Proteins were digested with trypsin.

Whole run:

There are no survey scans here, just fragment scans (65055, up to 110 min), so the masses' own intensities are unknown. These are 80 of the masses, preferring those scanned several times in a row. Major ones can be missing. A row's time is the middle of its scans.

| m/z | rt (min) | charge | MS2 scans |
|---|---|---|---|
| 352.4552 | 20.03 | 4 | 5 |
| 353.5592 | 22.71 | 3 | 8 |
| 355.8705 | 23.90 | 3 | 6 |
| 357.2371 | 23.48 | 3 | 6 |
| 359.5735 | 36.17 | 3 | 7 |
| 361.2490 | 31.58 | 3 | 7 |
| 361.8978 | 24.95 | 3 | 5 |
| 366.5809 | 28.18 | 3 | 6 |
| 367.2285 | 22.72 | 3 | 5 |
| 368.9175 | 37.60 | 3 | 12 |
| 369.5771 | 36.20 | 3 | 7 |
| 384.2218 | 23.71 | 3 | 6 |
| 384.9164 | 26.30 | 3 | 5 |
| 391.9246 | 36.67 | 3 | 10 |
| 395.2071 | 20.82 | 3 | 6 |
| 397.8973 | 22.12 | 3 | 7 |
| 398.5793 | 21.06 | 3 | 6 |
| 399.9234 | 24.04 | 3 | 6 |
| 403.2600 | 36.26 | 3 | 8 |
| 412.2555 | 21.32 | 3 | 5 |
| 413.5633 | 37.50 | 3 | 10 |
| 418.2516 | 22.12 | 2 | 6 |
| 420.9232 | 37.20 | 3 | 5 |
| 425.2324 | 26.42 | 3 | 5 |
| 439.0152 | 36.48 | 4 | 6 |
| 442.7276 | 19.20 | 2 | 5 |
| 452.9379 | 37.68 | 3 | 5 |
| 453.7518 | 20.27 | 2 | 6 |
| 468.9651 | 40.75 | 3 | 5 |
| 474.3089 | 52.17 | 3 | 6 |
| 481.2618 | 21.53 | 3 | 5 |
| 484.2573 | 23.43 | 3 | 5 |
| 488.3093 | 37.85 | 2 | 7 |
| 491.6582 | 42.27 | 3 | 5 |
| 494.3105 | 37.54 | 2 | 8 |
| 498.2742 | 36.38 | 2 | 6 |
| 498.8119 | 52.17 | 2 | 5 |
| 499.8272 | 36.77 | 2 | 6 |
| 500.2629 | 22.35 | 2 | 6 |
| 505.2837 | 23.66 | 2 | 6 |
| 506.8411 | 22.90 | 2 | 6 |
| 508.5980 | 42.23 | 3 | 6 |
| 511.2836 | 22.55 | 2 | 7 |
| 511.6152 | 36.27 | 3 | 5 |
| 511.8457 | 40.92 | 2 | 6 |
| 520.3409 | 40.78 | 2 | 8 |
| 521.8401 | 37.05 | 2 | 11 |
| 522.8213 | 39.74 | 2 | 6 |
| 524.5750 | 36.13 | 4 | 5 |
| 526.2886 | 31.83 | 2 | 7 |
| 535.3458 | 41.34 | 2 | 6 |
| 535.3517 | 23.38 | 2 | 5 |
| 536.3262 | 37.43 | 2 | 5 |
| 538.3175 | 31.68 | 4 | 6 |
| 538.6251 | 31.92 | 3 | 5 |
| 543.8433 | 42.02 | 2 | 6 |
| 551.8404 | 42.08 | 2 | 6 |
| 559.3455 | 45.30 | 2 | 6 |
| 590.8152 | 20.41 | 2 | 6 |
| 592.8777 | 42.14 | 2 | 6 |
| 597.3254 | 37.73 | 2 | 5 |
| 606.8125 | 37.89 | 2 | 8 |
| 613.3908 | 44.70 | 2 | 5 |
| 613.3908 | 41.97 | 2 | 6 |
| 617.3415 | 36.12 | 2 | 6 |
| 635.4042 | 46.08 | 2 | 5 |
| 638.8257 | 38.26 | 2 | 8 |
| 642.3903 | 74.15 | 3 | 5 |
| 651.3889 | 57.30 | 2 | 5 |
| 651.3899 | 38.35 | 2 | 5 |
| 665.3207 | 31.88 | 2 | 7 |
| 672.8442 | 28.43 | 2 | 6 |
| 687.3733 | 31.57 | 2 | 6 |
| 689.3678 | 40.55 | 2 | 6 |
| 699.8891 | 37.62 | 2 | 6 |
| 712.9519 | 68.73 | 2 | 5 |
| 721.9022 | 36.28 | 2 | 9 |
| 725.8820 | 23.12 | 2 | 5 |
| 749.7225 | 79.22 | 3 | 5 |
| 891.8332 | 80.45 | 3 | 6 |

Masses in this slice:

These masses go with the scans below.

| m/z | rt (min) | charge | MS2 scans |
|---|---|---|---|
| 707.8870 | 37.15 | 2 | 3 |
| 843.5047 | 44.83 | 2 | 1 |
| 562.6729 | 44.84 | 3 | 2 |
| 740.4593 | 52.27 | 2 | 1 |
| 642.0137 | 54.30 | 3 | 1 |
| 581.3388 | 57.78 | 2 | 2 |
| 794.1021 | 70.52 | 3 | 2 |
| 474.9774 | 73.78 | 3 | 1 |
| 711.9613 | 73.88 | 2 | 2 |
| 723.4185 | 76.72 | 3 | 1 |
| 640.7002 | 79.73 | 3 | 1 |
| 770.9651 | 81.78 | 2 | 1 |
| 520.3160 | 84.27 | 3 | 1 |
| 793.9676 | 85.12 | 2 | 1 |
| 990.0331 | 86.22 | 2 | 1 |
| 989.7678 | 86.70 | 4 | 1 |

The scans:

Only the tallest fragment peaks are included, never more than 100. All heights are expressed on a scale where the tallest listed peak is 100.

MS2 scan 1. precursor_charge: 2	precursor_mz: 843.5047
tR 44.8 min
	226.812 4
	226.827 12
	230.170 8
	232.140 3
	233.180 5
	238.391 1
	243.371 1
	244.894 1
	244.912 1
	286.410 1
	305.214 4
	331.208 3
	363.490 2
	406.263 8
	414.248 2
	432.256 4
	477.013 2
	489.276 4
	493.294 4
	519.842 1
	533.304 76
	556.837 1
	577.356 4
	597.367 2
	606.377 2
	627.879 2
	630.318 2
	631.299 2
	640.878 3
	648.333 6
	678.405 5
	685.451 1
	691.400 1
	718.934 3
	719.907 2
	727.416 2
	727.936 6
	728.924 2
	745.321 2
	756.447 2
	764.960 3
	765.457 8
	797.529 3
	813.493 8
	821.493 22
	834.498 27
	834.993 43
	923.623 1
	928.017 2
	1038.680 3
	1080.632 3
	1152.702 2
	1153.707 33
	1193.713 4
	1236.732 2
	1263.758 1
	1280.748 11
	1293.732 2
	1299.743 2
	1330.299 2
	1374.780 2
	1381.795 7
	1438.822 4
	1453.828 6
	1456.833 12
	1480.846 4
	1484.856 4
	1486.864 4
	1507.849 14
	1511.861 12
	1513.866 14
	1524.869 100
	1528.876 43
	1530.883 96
Identified fragments: y2 at 232.140, y3 at 331.208, y4 at 432.256, y5 at 533.304, y6 at 648.333, y7 at 1080.632, y8 at 1193.713, y8^2 at 597.367, y9 at 1280.748, y9^2 at 640.878, b1 at 406.263, b2 at 493.294, b3 at 606.377, b4 at 1038.680, b5 at 1153.707, b5^2 at 577.356, b6^2 at 627.879, b7^2 at 678.405, b8^2 at 727.936, b9^2 at 756.447, y4-H2O at 414.248, y6-H2O at 630.318, y6-NH3 at 631.299, b6-H2O at 1236.732, b8-H2O^2 at 718.934, prec-H2O^2 at 834.498, prec-NH3^2 at 834.993, tag ion at 305.214
Best hit: [+304.2071]-TSLK[+304.2071]DTTVGR
Confidence: 99%

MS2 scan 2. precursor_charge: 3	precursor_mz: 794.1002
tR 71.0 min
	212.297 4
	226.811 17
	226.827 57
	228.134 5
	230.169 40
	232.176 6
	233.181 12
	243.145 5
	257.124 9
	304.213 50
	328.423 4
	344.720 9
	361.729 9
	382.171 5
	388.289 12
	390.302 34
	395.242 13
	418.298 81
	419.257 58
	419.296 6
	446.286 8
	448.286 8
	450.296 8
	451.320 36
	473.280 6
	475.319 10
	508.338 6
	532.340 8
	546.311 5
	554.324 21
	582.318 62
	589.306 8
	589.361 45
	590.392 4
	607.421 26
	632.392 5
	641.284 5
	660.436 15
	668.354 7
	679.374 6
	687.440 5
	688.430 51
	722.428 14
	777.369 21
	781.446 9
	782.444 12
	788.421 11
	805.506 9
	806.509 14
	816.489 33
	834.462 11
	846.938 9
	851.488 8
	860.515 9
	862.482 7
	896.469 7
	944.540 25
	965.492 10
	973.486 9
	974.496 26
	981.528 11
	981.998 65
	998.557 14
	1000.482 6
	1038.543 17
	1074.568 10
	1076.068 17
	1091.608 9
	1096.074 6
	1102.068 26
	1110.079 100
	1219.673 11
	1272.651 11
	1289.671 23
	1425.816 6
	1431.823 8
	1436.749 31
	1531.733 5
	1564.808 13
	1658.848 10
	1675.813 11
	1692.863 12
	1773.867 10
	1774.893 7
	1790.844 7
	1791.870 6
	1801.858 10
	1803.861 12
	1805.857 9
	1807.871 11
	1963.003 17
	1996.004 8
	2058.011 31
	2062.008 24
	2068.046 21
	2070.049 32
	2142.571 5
Identified fragments: y1 at 451.320, y2 at 607.421, y2^2 at 304.213, y3^2 at 361.729, y4 at 851.488, y5 at 998.557, y7 at 1289.671, y8 at 1436.749, y9 at 1564.808, y10 at 1692.863, y10^2 at 846.938, y11^2 at 896.469, y14 at 1963.003, y14^2 at 981.998, b1 at 418.298, b2 at 475.319, b3 at 532.340, b4 at 589.361, b5 at 688.430, b6 at 816.489, b7 at 944.540, b8 at 1091.608, b9 at 1219.673, b12 at 1658.848, b13 at 1773.867, b14^2 at 965.492, y2-NH3 at 590.392, y4-NH3 at 834.462, y5-NH3 at 981.528, y7-NH3 at 1272.651, y11-NH3 at 1774.893, y14-NH3^2 at 973.486, a1 at 390.302, a5 at 660.436, prec-NH3^3 at 788.421, int(VQ) at 228.134, int(QQ) at 257.124
Best hit: [+304.2071]-IGGGVQQFQYFEDRK[+304.2071]
Confidence: 99%

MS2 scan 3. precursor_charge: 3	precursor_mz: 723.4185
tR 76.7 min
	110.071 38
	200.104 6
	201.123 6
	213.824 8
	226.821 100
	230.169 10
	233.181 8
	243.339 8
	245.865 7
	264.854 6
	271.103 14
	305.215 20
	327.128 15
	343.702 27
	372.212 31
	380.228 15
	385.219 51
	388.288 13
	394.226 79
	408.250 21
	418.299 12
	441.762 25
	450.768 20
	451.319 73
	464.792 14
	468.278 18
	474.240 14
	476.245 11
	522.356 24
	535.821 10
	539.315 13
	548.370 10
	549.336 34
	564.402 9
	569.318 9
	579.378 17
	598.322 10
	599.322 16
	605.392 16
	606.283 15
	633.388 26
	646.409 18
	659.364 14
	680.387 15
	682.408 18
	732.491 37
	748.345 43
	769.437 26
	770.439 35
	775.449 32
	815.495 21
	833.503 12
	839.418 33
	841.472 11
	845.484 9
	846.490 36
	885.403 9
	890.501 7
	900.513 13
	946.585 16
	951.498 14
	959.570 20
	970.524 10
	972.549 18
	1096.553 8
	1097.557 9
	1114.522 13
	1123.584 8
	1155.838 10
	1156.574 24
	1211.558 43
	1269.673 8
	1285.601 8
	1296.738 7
Identified fragments: y1 at 451.319, y3 at 680.387, y6 at 951.498, y8 at 1123.584, b1 at 418.299, b4 at 633.388, b6 at 833.503, b7 at 946.585, y10-H2O^2 at 659.364, b6-H2O at 815.495, a3 at 548.370, a4 at 605.392, tag ion at 305.215
Best hit: [+304.2071]-IGTGISLVATGDVDNK[+304.2071]
Confidence: 90%

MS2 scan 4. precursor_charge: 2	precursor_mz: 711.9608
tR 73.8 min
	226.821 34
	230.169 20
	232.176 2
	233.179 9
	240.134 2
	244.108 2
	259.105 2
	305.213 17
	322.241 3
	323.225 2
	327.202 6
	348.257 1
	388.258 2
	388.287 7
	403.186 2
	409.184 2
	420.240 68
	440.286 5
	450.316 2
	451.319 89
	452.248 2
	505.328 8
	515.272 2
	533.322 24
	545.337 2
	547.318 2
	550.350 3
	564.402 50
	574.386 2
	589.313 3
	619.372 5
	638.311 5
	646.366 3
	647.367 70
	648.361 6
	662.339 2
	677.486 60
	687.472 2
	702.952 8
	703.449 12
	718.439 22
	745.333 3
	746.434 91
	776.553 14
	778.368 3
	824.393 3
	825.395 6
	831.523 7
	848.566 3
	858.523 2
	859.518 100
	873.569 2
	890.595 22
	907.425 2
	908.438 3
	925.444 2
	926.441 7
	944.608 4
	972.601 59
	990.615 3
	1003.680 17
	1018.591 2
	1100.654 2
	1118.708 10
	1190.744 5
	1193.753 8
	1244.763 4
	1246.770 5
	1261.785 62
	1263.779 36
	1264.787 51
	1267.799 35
Identified fragments: y1 at 451.319, y2 at 564.402, y3 at 677.486, y4 at 776.553, y5 at 890.595, y6 at 1003.680, b1 at 420.240, b2 at 533.322, b3 at 647.367, b4 at 746.434, b5 at 859.518, b6 at 972.601, y5-NH3 at 873.569, a2 at 505.328, a3 at 619.372, a4 at 718.439, a5 at 831.523, a6 at 944.608, prec-H2O^2 at 702.952, prec-NH3^2 at 703.449, int(INV) at 327.202, int(INVL) at 440.286, tag ion at 305.213
Best hit: [+304.2071]-DINVLIK[+304.2071]
Confidence: 95%

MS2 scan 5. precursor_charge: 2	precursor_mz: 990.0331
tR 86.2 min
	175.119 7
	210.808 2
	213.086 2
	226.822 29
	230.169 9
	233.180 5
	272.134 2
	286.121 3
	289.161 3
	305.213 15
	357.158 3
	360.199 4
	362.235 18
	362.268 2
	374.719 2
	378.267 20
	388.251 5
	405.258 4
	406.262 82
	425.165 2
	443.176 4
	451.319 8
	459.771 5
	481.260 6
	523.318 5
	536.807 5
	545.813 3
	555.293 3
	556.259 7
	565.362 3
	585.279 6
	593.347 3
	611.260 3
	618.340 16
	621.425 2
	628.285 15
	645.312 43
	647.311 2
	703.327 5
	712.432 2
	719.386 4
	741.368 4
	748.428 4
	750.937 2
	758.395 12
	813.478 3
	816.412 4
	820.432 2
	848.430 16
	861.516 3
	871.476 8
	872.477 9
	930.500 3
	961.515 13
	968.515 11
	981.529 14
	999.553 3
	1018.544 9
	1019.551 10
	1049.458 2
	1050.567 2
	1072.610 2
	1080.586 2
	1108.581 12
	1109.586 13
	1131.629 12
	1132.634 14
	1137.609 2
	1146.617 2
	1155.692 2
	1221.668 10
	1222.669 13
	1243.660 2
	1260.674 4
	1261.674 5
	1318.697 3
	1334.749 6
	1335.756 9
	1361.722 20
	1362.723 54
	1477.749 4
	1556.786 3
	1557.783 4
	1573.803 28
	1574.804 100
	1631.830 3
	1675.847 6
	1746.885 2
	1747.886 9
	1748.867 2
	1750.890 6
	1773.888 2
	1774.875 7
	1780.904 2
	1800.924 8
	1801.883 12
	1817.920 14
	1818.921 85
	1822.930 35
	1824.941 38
Identified fragments: y1 at 175.119, y2 at 289.161, y3 at 360.199, y6 at 645.312, y7 at 758.395, y8 at 871.476, y9 at 1018.544, y10 at 1131.629, y11 at 1260.674, y12 at 1361.722, y14 at 1573.803, b1 at 406.262, b3 at 618.340, b4 at 719.386, b5 at 848.430, b6 at 961.515, b7 at 1108.581, b8 at 1221.668, b9 at 1334.749, y2-NH3 at 272.134, y6-NH3 at 628.285, y7-NH3 at 741.368, y14-NH3 at 1556.786, a1 at 378.267, a5 at 820.432, a7 at 1080.586, int(PGM) at 286.121, int(PGMA) at 357.158, int(PDTE) at 443.176, int(PDTEL) at 556.259, int(PDTELF) at 703.327, tag ion at 305.213, y8 isotope at 872.477, y9 isotope at 1019.551, b7 isotope at 1109.586, y10 isotope at 1132.634, b8 isotope at 1222.669, y11 isotope at 1261.674, b9 isotope at 1335.756, y14-NH3 isotope at 1557.783
Best hit: [+304.2071]-TPDTELFLLPGMANR
Confidence: 99%
Likely co-fragmented peptide: [+304.2071]-FAPQLGATLYYETASGDAADGLK[+304.2071] (3+), giving y1 at 451.319, b2 at 523.318, y3 at 621.425, b4 at 748.428, b5 at 861.516, y8 at 1050.567, y9 at 1137.609

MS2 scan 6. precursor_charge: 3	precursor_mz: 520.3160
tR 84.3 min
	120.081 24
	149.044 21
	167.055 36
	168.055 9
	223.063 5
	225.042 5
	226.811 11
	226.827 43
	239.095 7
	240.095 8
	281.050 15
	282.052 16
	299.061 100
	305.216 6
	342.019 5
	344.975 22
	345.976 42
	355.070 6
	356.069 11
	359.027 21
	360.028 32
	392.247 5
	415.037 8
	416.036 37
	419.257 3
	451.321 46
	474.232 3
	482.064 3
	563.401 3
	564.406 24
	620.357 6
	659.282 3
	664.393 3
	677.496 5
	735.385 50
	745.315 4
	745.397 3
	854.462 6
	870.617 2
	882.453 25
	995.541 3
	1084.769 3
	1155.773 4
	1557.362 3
Identified fragments: y1 at 451.321, y2 at 564.406, y3 at 677.496, b1 at 392.247, b3 at 620.357, b4 at 735.385, b5 at 882.453, b6 at 995.541, a5 at 854.462, Imm-F at 120.081, tag ion at 305.216
Best hit: [+304.2071]-SLDDFLIK[+304.2071]
Confidence: 99%

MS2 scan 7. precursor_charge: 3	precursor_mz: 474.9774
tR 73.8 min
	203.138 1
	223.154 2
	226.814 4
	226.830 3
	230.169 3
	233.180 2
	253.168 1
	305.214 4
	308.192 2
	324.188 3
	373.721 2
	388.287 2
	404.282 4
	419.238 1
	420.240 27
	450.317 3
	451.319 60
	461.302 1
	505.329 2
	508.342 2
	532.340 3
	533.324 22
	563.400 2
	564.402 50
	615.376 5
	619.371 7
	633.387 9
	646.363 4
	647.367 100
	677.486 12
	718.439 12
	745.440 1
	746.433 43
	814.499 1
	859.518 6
The same neutral mass as scan 4, in a different charge state and at about the same time. Recurring here: scan 4's b1, b2, b3, b4, b5, y1, y2 and y3.
Identified fragments: y1 at 451.319, y2 at 564.402, y3 at 677.486, b1 at 420.240, b2 at 533.324, b3 at 647.367, b4 at 746.433, b5 at 859.518, a2 at 505.329, a3 at 619.371, a4 at 718.439, tag ion at 305.214
Best hit: [+304.2071]-DINVLIK[+304.2071]
Confidence: 95%

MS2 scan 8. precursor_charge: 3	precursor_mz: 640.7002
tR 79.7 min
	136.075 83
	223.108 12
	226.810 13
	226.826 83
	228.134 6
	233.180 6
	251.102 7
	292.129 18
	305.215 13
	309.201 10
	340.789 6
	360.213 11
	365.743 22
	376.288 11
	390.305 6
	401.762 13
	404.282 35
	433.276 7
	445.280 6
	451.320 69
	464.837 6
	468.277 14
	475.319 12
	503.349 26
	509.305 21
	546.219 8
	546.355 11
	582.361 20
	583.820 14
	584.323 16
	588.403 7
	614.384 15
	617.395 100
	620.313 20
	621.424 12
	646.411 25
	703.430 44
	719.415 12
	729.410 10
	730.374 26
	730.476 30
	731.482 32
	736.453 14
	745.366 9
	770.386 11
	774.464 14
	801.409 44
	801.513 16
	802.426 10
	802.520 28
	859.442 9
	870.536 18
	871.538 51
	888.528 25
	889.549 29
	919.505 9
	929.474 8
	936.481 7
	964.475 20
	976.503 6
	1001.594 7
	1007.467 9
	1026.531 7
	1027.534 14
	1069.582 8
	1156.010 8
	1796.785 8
Identified fragments: y1 at 451.320, y2 at 582.361, y3 at 719.415, y3^2 at 360.213, y5 at 919.505, b1 at 433.276, b2 at 546.355, b4 at 774.464, b5 at 888.528, b6 at 1001.594, tag ion at 305.215
Best hit: [+304.2071]-QLLDNIAEHMK[+304.2071]
Confidence: 90%

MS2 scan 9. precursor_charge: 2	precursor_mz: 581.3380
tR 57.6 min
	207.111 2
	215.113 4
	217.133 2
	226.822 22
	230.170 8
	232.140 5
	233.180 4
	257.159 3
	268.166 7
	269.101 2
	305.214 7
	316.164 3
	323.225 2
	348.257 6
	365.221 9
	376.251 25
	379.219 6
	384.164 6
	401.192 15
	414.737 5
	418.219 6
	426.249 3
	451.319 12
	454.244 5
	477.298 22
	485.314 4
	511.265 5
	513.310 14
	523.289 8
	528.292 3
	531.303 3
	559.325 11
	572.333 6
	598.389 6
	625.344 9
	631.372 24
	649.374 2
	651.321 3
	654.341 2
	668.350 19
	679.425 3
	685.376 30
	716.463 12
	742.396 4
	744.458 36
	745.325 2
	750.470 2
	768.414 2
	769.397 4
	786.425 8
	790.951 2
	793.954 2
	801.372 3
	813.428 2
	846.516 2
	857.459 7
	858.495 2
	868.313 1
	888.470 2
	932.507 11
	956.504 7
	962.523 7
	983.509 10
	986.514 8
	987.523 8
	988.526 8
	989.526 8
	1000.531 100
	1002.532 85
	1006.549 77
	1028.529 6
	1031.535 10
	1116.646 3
Identified fragments: y2 at 232.140, y3 at 418.219, y4 at 531.303, y6 at 685.376, y7 at 786.425, b1 at 376.251, b2 at 477.298, b4 at 631.372, b5 at 744.458, y2-NH3 at 215.113, y3-NH3 at 401.192, y6-NH3 at 668.350, y7-H2O at 768.414, y7-NH3 at 769.397, a1 at 348.257, a5 at 716.463, prec-H2O^2 at 572.333, int(PGL) at 268.166, int(PGLW) at 454.244, int(PGLWG) at 511.265, tag ion at 305.214
Best hit: [+304.2071]-ATPGLWGR
Confidence: 99%

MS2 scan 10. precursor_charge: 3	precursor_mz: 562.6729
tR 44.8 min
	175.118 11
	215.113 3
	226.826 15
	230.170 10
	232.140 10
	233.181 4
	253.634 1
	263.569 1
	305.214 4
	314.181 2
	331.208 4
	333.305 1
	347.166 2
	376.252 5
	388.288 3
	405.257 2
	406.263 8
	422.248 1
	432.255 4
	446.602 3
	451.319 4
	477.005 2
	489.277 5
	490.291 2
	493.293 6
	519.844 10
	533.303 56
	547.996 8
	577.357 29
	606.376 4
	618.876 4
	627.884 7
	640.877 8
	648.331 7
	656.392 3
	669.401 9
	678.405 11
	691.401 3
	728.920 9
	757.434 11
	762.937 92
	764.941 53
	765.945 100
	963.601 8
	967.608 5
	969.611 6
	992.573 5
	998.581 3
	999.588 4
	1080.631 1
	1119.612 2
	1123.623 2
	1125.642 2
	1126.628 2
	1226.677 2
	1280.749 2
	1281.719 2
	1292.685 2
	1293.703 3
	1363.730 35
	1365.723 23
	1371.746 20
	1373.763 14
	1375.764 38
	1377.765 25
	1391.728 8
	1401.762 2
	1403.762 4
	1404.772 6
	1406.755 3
Same neutral mass as scan 1, at another charge and at about the same time. Shared peaks include that scan's y2, y3, y4, y5, y6, y7, y9 and y9^2.
Identified fragments: y1 at 175.118, y2 at 232.140, y3 at 331.208, y4 at 432.255, y5 at 533.303, y6 at 648.331, y7 at 1080.631, y9 at 1280.749, y9^2 at 640.877, b1 at 406.263, b2 at 493.293, b3 at 606.376, b4^2 at 519.844, b5^2 at 577.357, b6^2 at 627.884, b7^2 at 678.405, y2-NH3 at 215.113, y3-NH3 at 314.181, b6-H2O^2 at 618.876, b7-H2O^2 at 669.401, tag ion at 305.214
Best hit: [+304.2071]-TSLK[+304.2071]DTTVGR
Confidence: 99%

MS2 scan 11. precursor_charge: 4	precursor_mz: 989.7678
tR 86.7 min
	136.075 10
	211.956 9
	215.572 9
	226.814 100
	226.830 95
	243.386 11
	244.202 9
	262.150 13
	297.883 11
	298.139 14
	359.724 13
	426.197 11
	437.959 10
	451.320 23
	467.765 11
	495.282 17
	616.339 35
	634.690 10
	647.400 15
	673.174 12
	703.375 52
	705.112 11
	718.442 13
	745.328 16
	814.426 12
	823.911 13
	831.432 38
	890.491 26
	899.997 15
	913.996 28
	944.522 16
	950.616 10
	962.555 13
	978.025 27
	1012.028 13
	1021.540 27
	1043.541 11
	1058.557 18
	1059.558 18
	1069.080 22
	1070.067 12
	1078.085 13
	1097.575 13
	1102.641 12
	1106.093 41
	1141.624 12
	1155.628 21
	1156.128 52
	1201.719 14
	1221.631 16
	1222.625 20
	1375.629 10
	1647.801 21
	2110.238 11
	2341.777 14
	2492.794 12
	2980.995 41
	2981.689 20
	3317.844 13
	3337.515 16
Identified fragments: y2 at 262.150, y6 at 616.339, y7 at 703.375, y8 at 831.432, y9 at 944.522, y10 at 1058.557, y11 at 1221.631, y15^2 at 823.911, b4 at 647.400, b5 at 718.442, b7 at 890.491, b9 at 1102.641, b10 at 1201.719, b19^2 at 1106.093, b20^2 at 1155.628, b17-H2O^2 at 1012.028, b18-NH3^2 at 1069.080, b19-NH3^2 at 1097.575, int(PAE) at 298.139, int(PAEQ) at 426.197, Imm-Y at 136.075, y10 isotope at 1059.558, b20^2 isotope at 1156.128, y11 isotope at 1222.625
Best hit: [+304.2071]-GATLADGVLVINEHMQSLGVPAEQYNLQSPSGLSR
Confidence: 90%

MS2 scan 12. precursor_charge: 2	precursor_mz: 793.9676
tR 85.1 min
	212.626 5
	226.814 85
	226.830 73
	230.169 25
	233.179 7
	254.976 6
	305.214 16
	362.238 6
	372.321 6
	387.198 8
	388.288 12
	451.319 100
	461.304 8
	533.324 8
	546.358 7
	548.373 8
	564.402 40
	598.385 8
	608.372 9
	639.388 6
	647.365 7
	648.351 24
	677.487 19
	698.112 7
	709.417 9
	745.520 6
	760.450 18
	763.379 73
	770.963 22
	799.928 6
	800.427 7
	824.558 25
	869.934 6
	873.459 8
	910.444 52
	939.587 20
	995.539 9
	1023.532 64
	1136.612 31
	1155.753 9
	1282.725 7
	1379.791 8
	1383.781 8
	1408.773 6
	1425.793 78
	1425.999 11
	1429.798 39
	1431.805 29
Relative to scan 6, the neutral mass is about 27.99 Da heavier. Shared peaks include that scan's y1, y2 and y3. Moved by the same mass: scan 6's b3 to 648.351, b4 to 763.379, b5 to 910.444, b6 to 1023.532.
Identified fragments: y1 at 451.319, y2 at 564.402, y3 at 677.487, y4 at 824.558, y5 at 939.587, b2 at 533.324, b3 at 648.351, b4 at 763.379, b5 at 910.444, b6 at 1023.532, b7 at 1136.612, a6 at 995.539, tag ion at 305.214
Best hit: [+304.2071]-S[+27.9949]LDDFLIK[+304.2071]
Confidence: 90%

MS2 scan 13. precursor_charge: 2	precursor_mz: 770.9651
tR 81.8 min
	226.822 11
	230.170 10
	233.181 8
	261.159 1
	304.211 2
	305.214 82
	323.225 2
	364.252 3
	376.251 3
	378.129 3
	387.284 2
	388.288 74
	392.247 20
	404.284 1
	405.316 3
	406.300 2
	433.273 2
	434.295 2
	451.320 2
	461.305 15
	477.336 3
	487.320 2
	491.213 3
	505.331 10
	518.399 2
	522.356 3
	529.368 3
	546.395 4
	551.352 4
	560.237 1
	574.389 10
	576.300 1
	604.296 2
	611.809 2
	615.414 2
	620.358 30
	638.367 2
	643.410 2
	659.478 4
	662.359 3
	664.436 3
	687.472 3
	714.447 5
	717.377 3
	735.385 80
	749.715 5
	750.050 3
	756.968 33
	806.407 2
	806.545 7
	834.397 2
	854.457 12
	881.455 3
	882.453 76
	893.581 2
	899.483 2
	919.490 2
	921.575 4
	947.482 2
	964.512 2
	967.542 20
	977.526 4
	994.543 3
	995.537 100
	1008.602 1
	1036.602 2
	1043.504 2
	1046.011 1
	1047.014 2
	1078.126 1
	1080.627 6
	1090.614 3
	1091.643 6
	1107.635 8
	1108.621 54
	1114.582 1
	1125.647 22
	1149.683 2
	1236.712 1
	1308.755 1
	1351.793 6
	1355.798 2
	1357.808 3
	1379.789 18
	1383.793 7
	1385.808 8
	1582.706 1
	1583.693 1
Identified fragments: no assignments
Best hit: none found

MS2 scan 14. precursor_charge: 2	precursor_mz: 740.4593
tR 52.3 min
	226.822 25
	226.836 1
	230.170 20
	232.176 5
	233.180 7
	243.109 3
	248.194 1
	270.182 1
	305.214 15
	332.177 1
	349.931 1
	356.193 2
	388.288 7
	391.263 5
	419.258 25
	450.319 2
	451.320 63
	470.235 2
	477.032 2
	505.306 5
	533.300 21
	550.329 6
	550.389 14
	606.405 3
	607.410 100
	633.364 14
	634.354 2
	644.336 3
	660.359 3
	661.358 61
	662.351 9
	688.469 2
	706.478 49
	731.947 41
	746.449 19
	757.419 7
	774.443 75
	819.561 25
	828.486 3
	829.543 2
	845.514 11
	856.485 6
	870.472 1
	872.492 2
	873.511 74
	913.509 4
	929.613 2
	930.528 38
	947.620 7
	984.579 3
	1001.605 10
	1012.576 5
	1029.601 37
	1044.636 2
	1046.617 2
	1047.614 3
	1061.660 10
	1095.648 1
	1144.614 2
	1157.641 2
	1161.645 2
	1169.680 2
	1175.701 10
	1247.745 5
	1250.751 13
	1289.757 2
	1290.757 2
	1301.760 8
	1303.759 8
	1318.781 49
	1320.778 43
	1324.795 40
Identified fragments: y1 at 451.320, y2 at 550.389, y3 at 607.410, y4 at 706.478, y5 at 819.561, y6 at 947.620, y7 at 1061.660, b1 at 419.258, b2 at 533.300, b3 at 661.358, b4 at 774.443, b5 at 873.511, b6 at 930.528, b7 at 1029.601, y4-H2O at 688.469, y7-NH3 at 1044.636, b3-NH3 at 644.336, b4-NH3 at 757.419, b5-NH3 at 856.485, b6-NH3 at 913.509, b7-NH3 at 1012.576, a1 at 391.263, a2 at 505.306, a3 at 633.364, a4 at 746.449, a5 at 845.514, a7 at 1001.605, prec-NH3^2 at 731.947, int(NQ) at 243.109, int(LVG) at 270.182, int(NQL) at 356.193, tag ion at 305.214
Best hit: [+304.2071]-NNQLVGVK[+304.2071]
Confidence: 99%

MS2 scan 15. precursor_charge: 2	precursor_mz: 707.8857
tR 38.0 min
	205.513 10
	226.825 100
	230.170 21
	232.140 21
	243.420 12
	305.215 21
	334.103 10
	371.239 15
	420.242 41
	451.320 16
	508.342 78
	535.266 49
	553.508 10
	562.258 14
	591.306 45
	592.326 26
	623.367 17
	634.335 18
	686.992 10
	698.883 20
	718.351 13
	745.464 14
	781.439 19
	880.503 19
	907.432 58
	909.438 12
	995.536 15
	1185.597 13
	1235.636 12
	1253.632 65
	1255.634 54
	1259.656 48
Identified fragments: y1 at 451.320, y2 at 508.342, y3 at 623.367, y5 at 781.439, y6 at 880.503, y7 at 995.536, b1 at 420.242, b2 at 535.266, b3 at 634.335, b6 at 907.432, prec-H2O^2 at 698.883, tag ion at 305.215
Best hit: [+304.2071]-DDVGTDGK[+304.2071]
Confidence: 99%

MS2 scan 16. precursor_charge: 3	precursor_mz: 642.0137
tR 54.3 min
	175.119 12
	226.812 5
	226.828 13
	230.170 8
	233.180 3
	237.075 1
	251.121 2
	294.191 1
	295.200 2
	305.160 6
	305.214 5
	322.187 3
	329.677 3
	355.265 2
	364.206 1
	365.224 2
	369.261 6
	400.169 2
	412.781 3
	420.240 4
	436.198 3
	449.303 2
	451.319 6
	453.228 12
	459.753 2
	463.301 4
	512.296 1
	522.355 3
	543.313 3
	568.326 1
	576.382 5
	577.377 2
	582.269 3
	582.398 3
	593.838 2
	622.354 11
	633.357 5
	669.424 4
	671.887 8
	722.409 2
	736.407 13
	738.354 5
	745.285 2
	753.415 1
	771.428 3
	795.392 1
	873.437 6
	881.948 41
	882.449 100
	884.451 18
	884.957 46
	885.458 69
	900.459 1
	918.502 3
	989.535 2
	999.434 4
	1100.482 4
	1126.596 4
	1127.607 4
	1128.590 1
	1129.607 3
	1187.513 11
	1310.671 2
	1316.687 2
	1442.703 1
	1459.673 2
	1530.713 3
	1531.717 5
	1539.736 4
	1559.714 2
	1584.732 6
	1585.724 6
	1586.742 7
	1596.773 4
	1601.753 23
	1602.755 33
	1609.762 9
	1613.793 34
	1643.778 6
Identified fragments: y1 at 175.119, y2 at 322.187, y3 at 453.228, y4 at 582.269, y6 at 738.354, y8 at 999.434, y9 at 1100.482, y10 at 1187.513, b1^2 at 369.261, b2^2 at 412.781, b3^2 at 463.301, b4^2 at 543.313, b5^2 at 593.838, b6^2 at 622.354, b7^2 at 671.887, b8^2 at 736.407, y2-NH3 at 305.160, y3-NH3 at 436.198, tag ion at 305.214
Best hit: [+304.2071]-K[+304.2071]STC[+57.0215]TGVEMFR
Confidence: 99%

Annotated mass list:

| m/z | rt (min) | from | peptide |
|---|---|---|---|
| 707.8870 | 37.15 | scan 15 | [+304.2071]-DDVGTDGK[+304.2071] |
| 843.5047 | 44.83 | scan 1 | [+304.2071]-TSLK[+304.2071]DTTVGR |
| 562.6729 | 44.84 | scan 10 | [+304.2071]-TSLK[+304.2071]DTTVGR |
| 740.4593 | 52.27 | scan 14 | [+304.2071]-NNQLVGVK[+304.2071] |
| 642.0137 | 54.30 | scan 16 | [+304.2071]-K[+304.2071]STC[+57.0215]TGVEMFR |
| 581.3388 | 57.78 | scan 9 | [+304.2071]-ATPGLWGR |
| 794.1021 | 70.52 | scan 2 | [+304.2071]-IGGGVQQFQYFEDRK[+304.2071] |
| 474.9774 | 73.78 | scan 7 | [+304.2071]-DINVLIK[+304.2071] |
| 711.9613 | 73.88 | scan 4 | [+304.2071]-DINVLIK[+304.2071] |
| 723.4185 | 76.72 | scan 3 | [+304.2071]-IGTGISLVATGDVDNK[+304.2071] |
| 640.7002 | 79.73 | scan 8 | [+304.2071]-QLLDNIAEHMK[+304.2071] |
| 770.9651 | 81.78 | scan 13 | unassigned |
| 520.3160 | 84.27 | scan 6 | [+304.2071]-SLDDFLIK[+304.2071] |
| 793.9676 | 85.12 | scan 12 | [+304.2071]-S[+27.9949]LDDFLIK[+304.2071] |
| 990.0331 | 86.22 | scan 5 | [+304.2071]-TPDTELFLLPGMANR |
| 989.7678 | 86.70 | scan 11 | [+304.2071]-GATLADGVLVINEHMQSLGVPAEQYNLQSPSGLSR |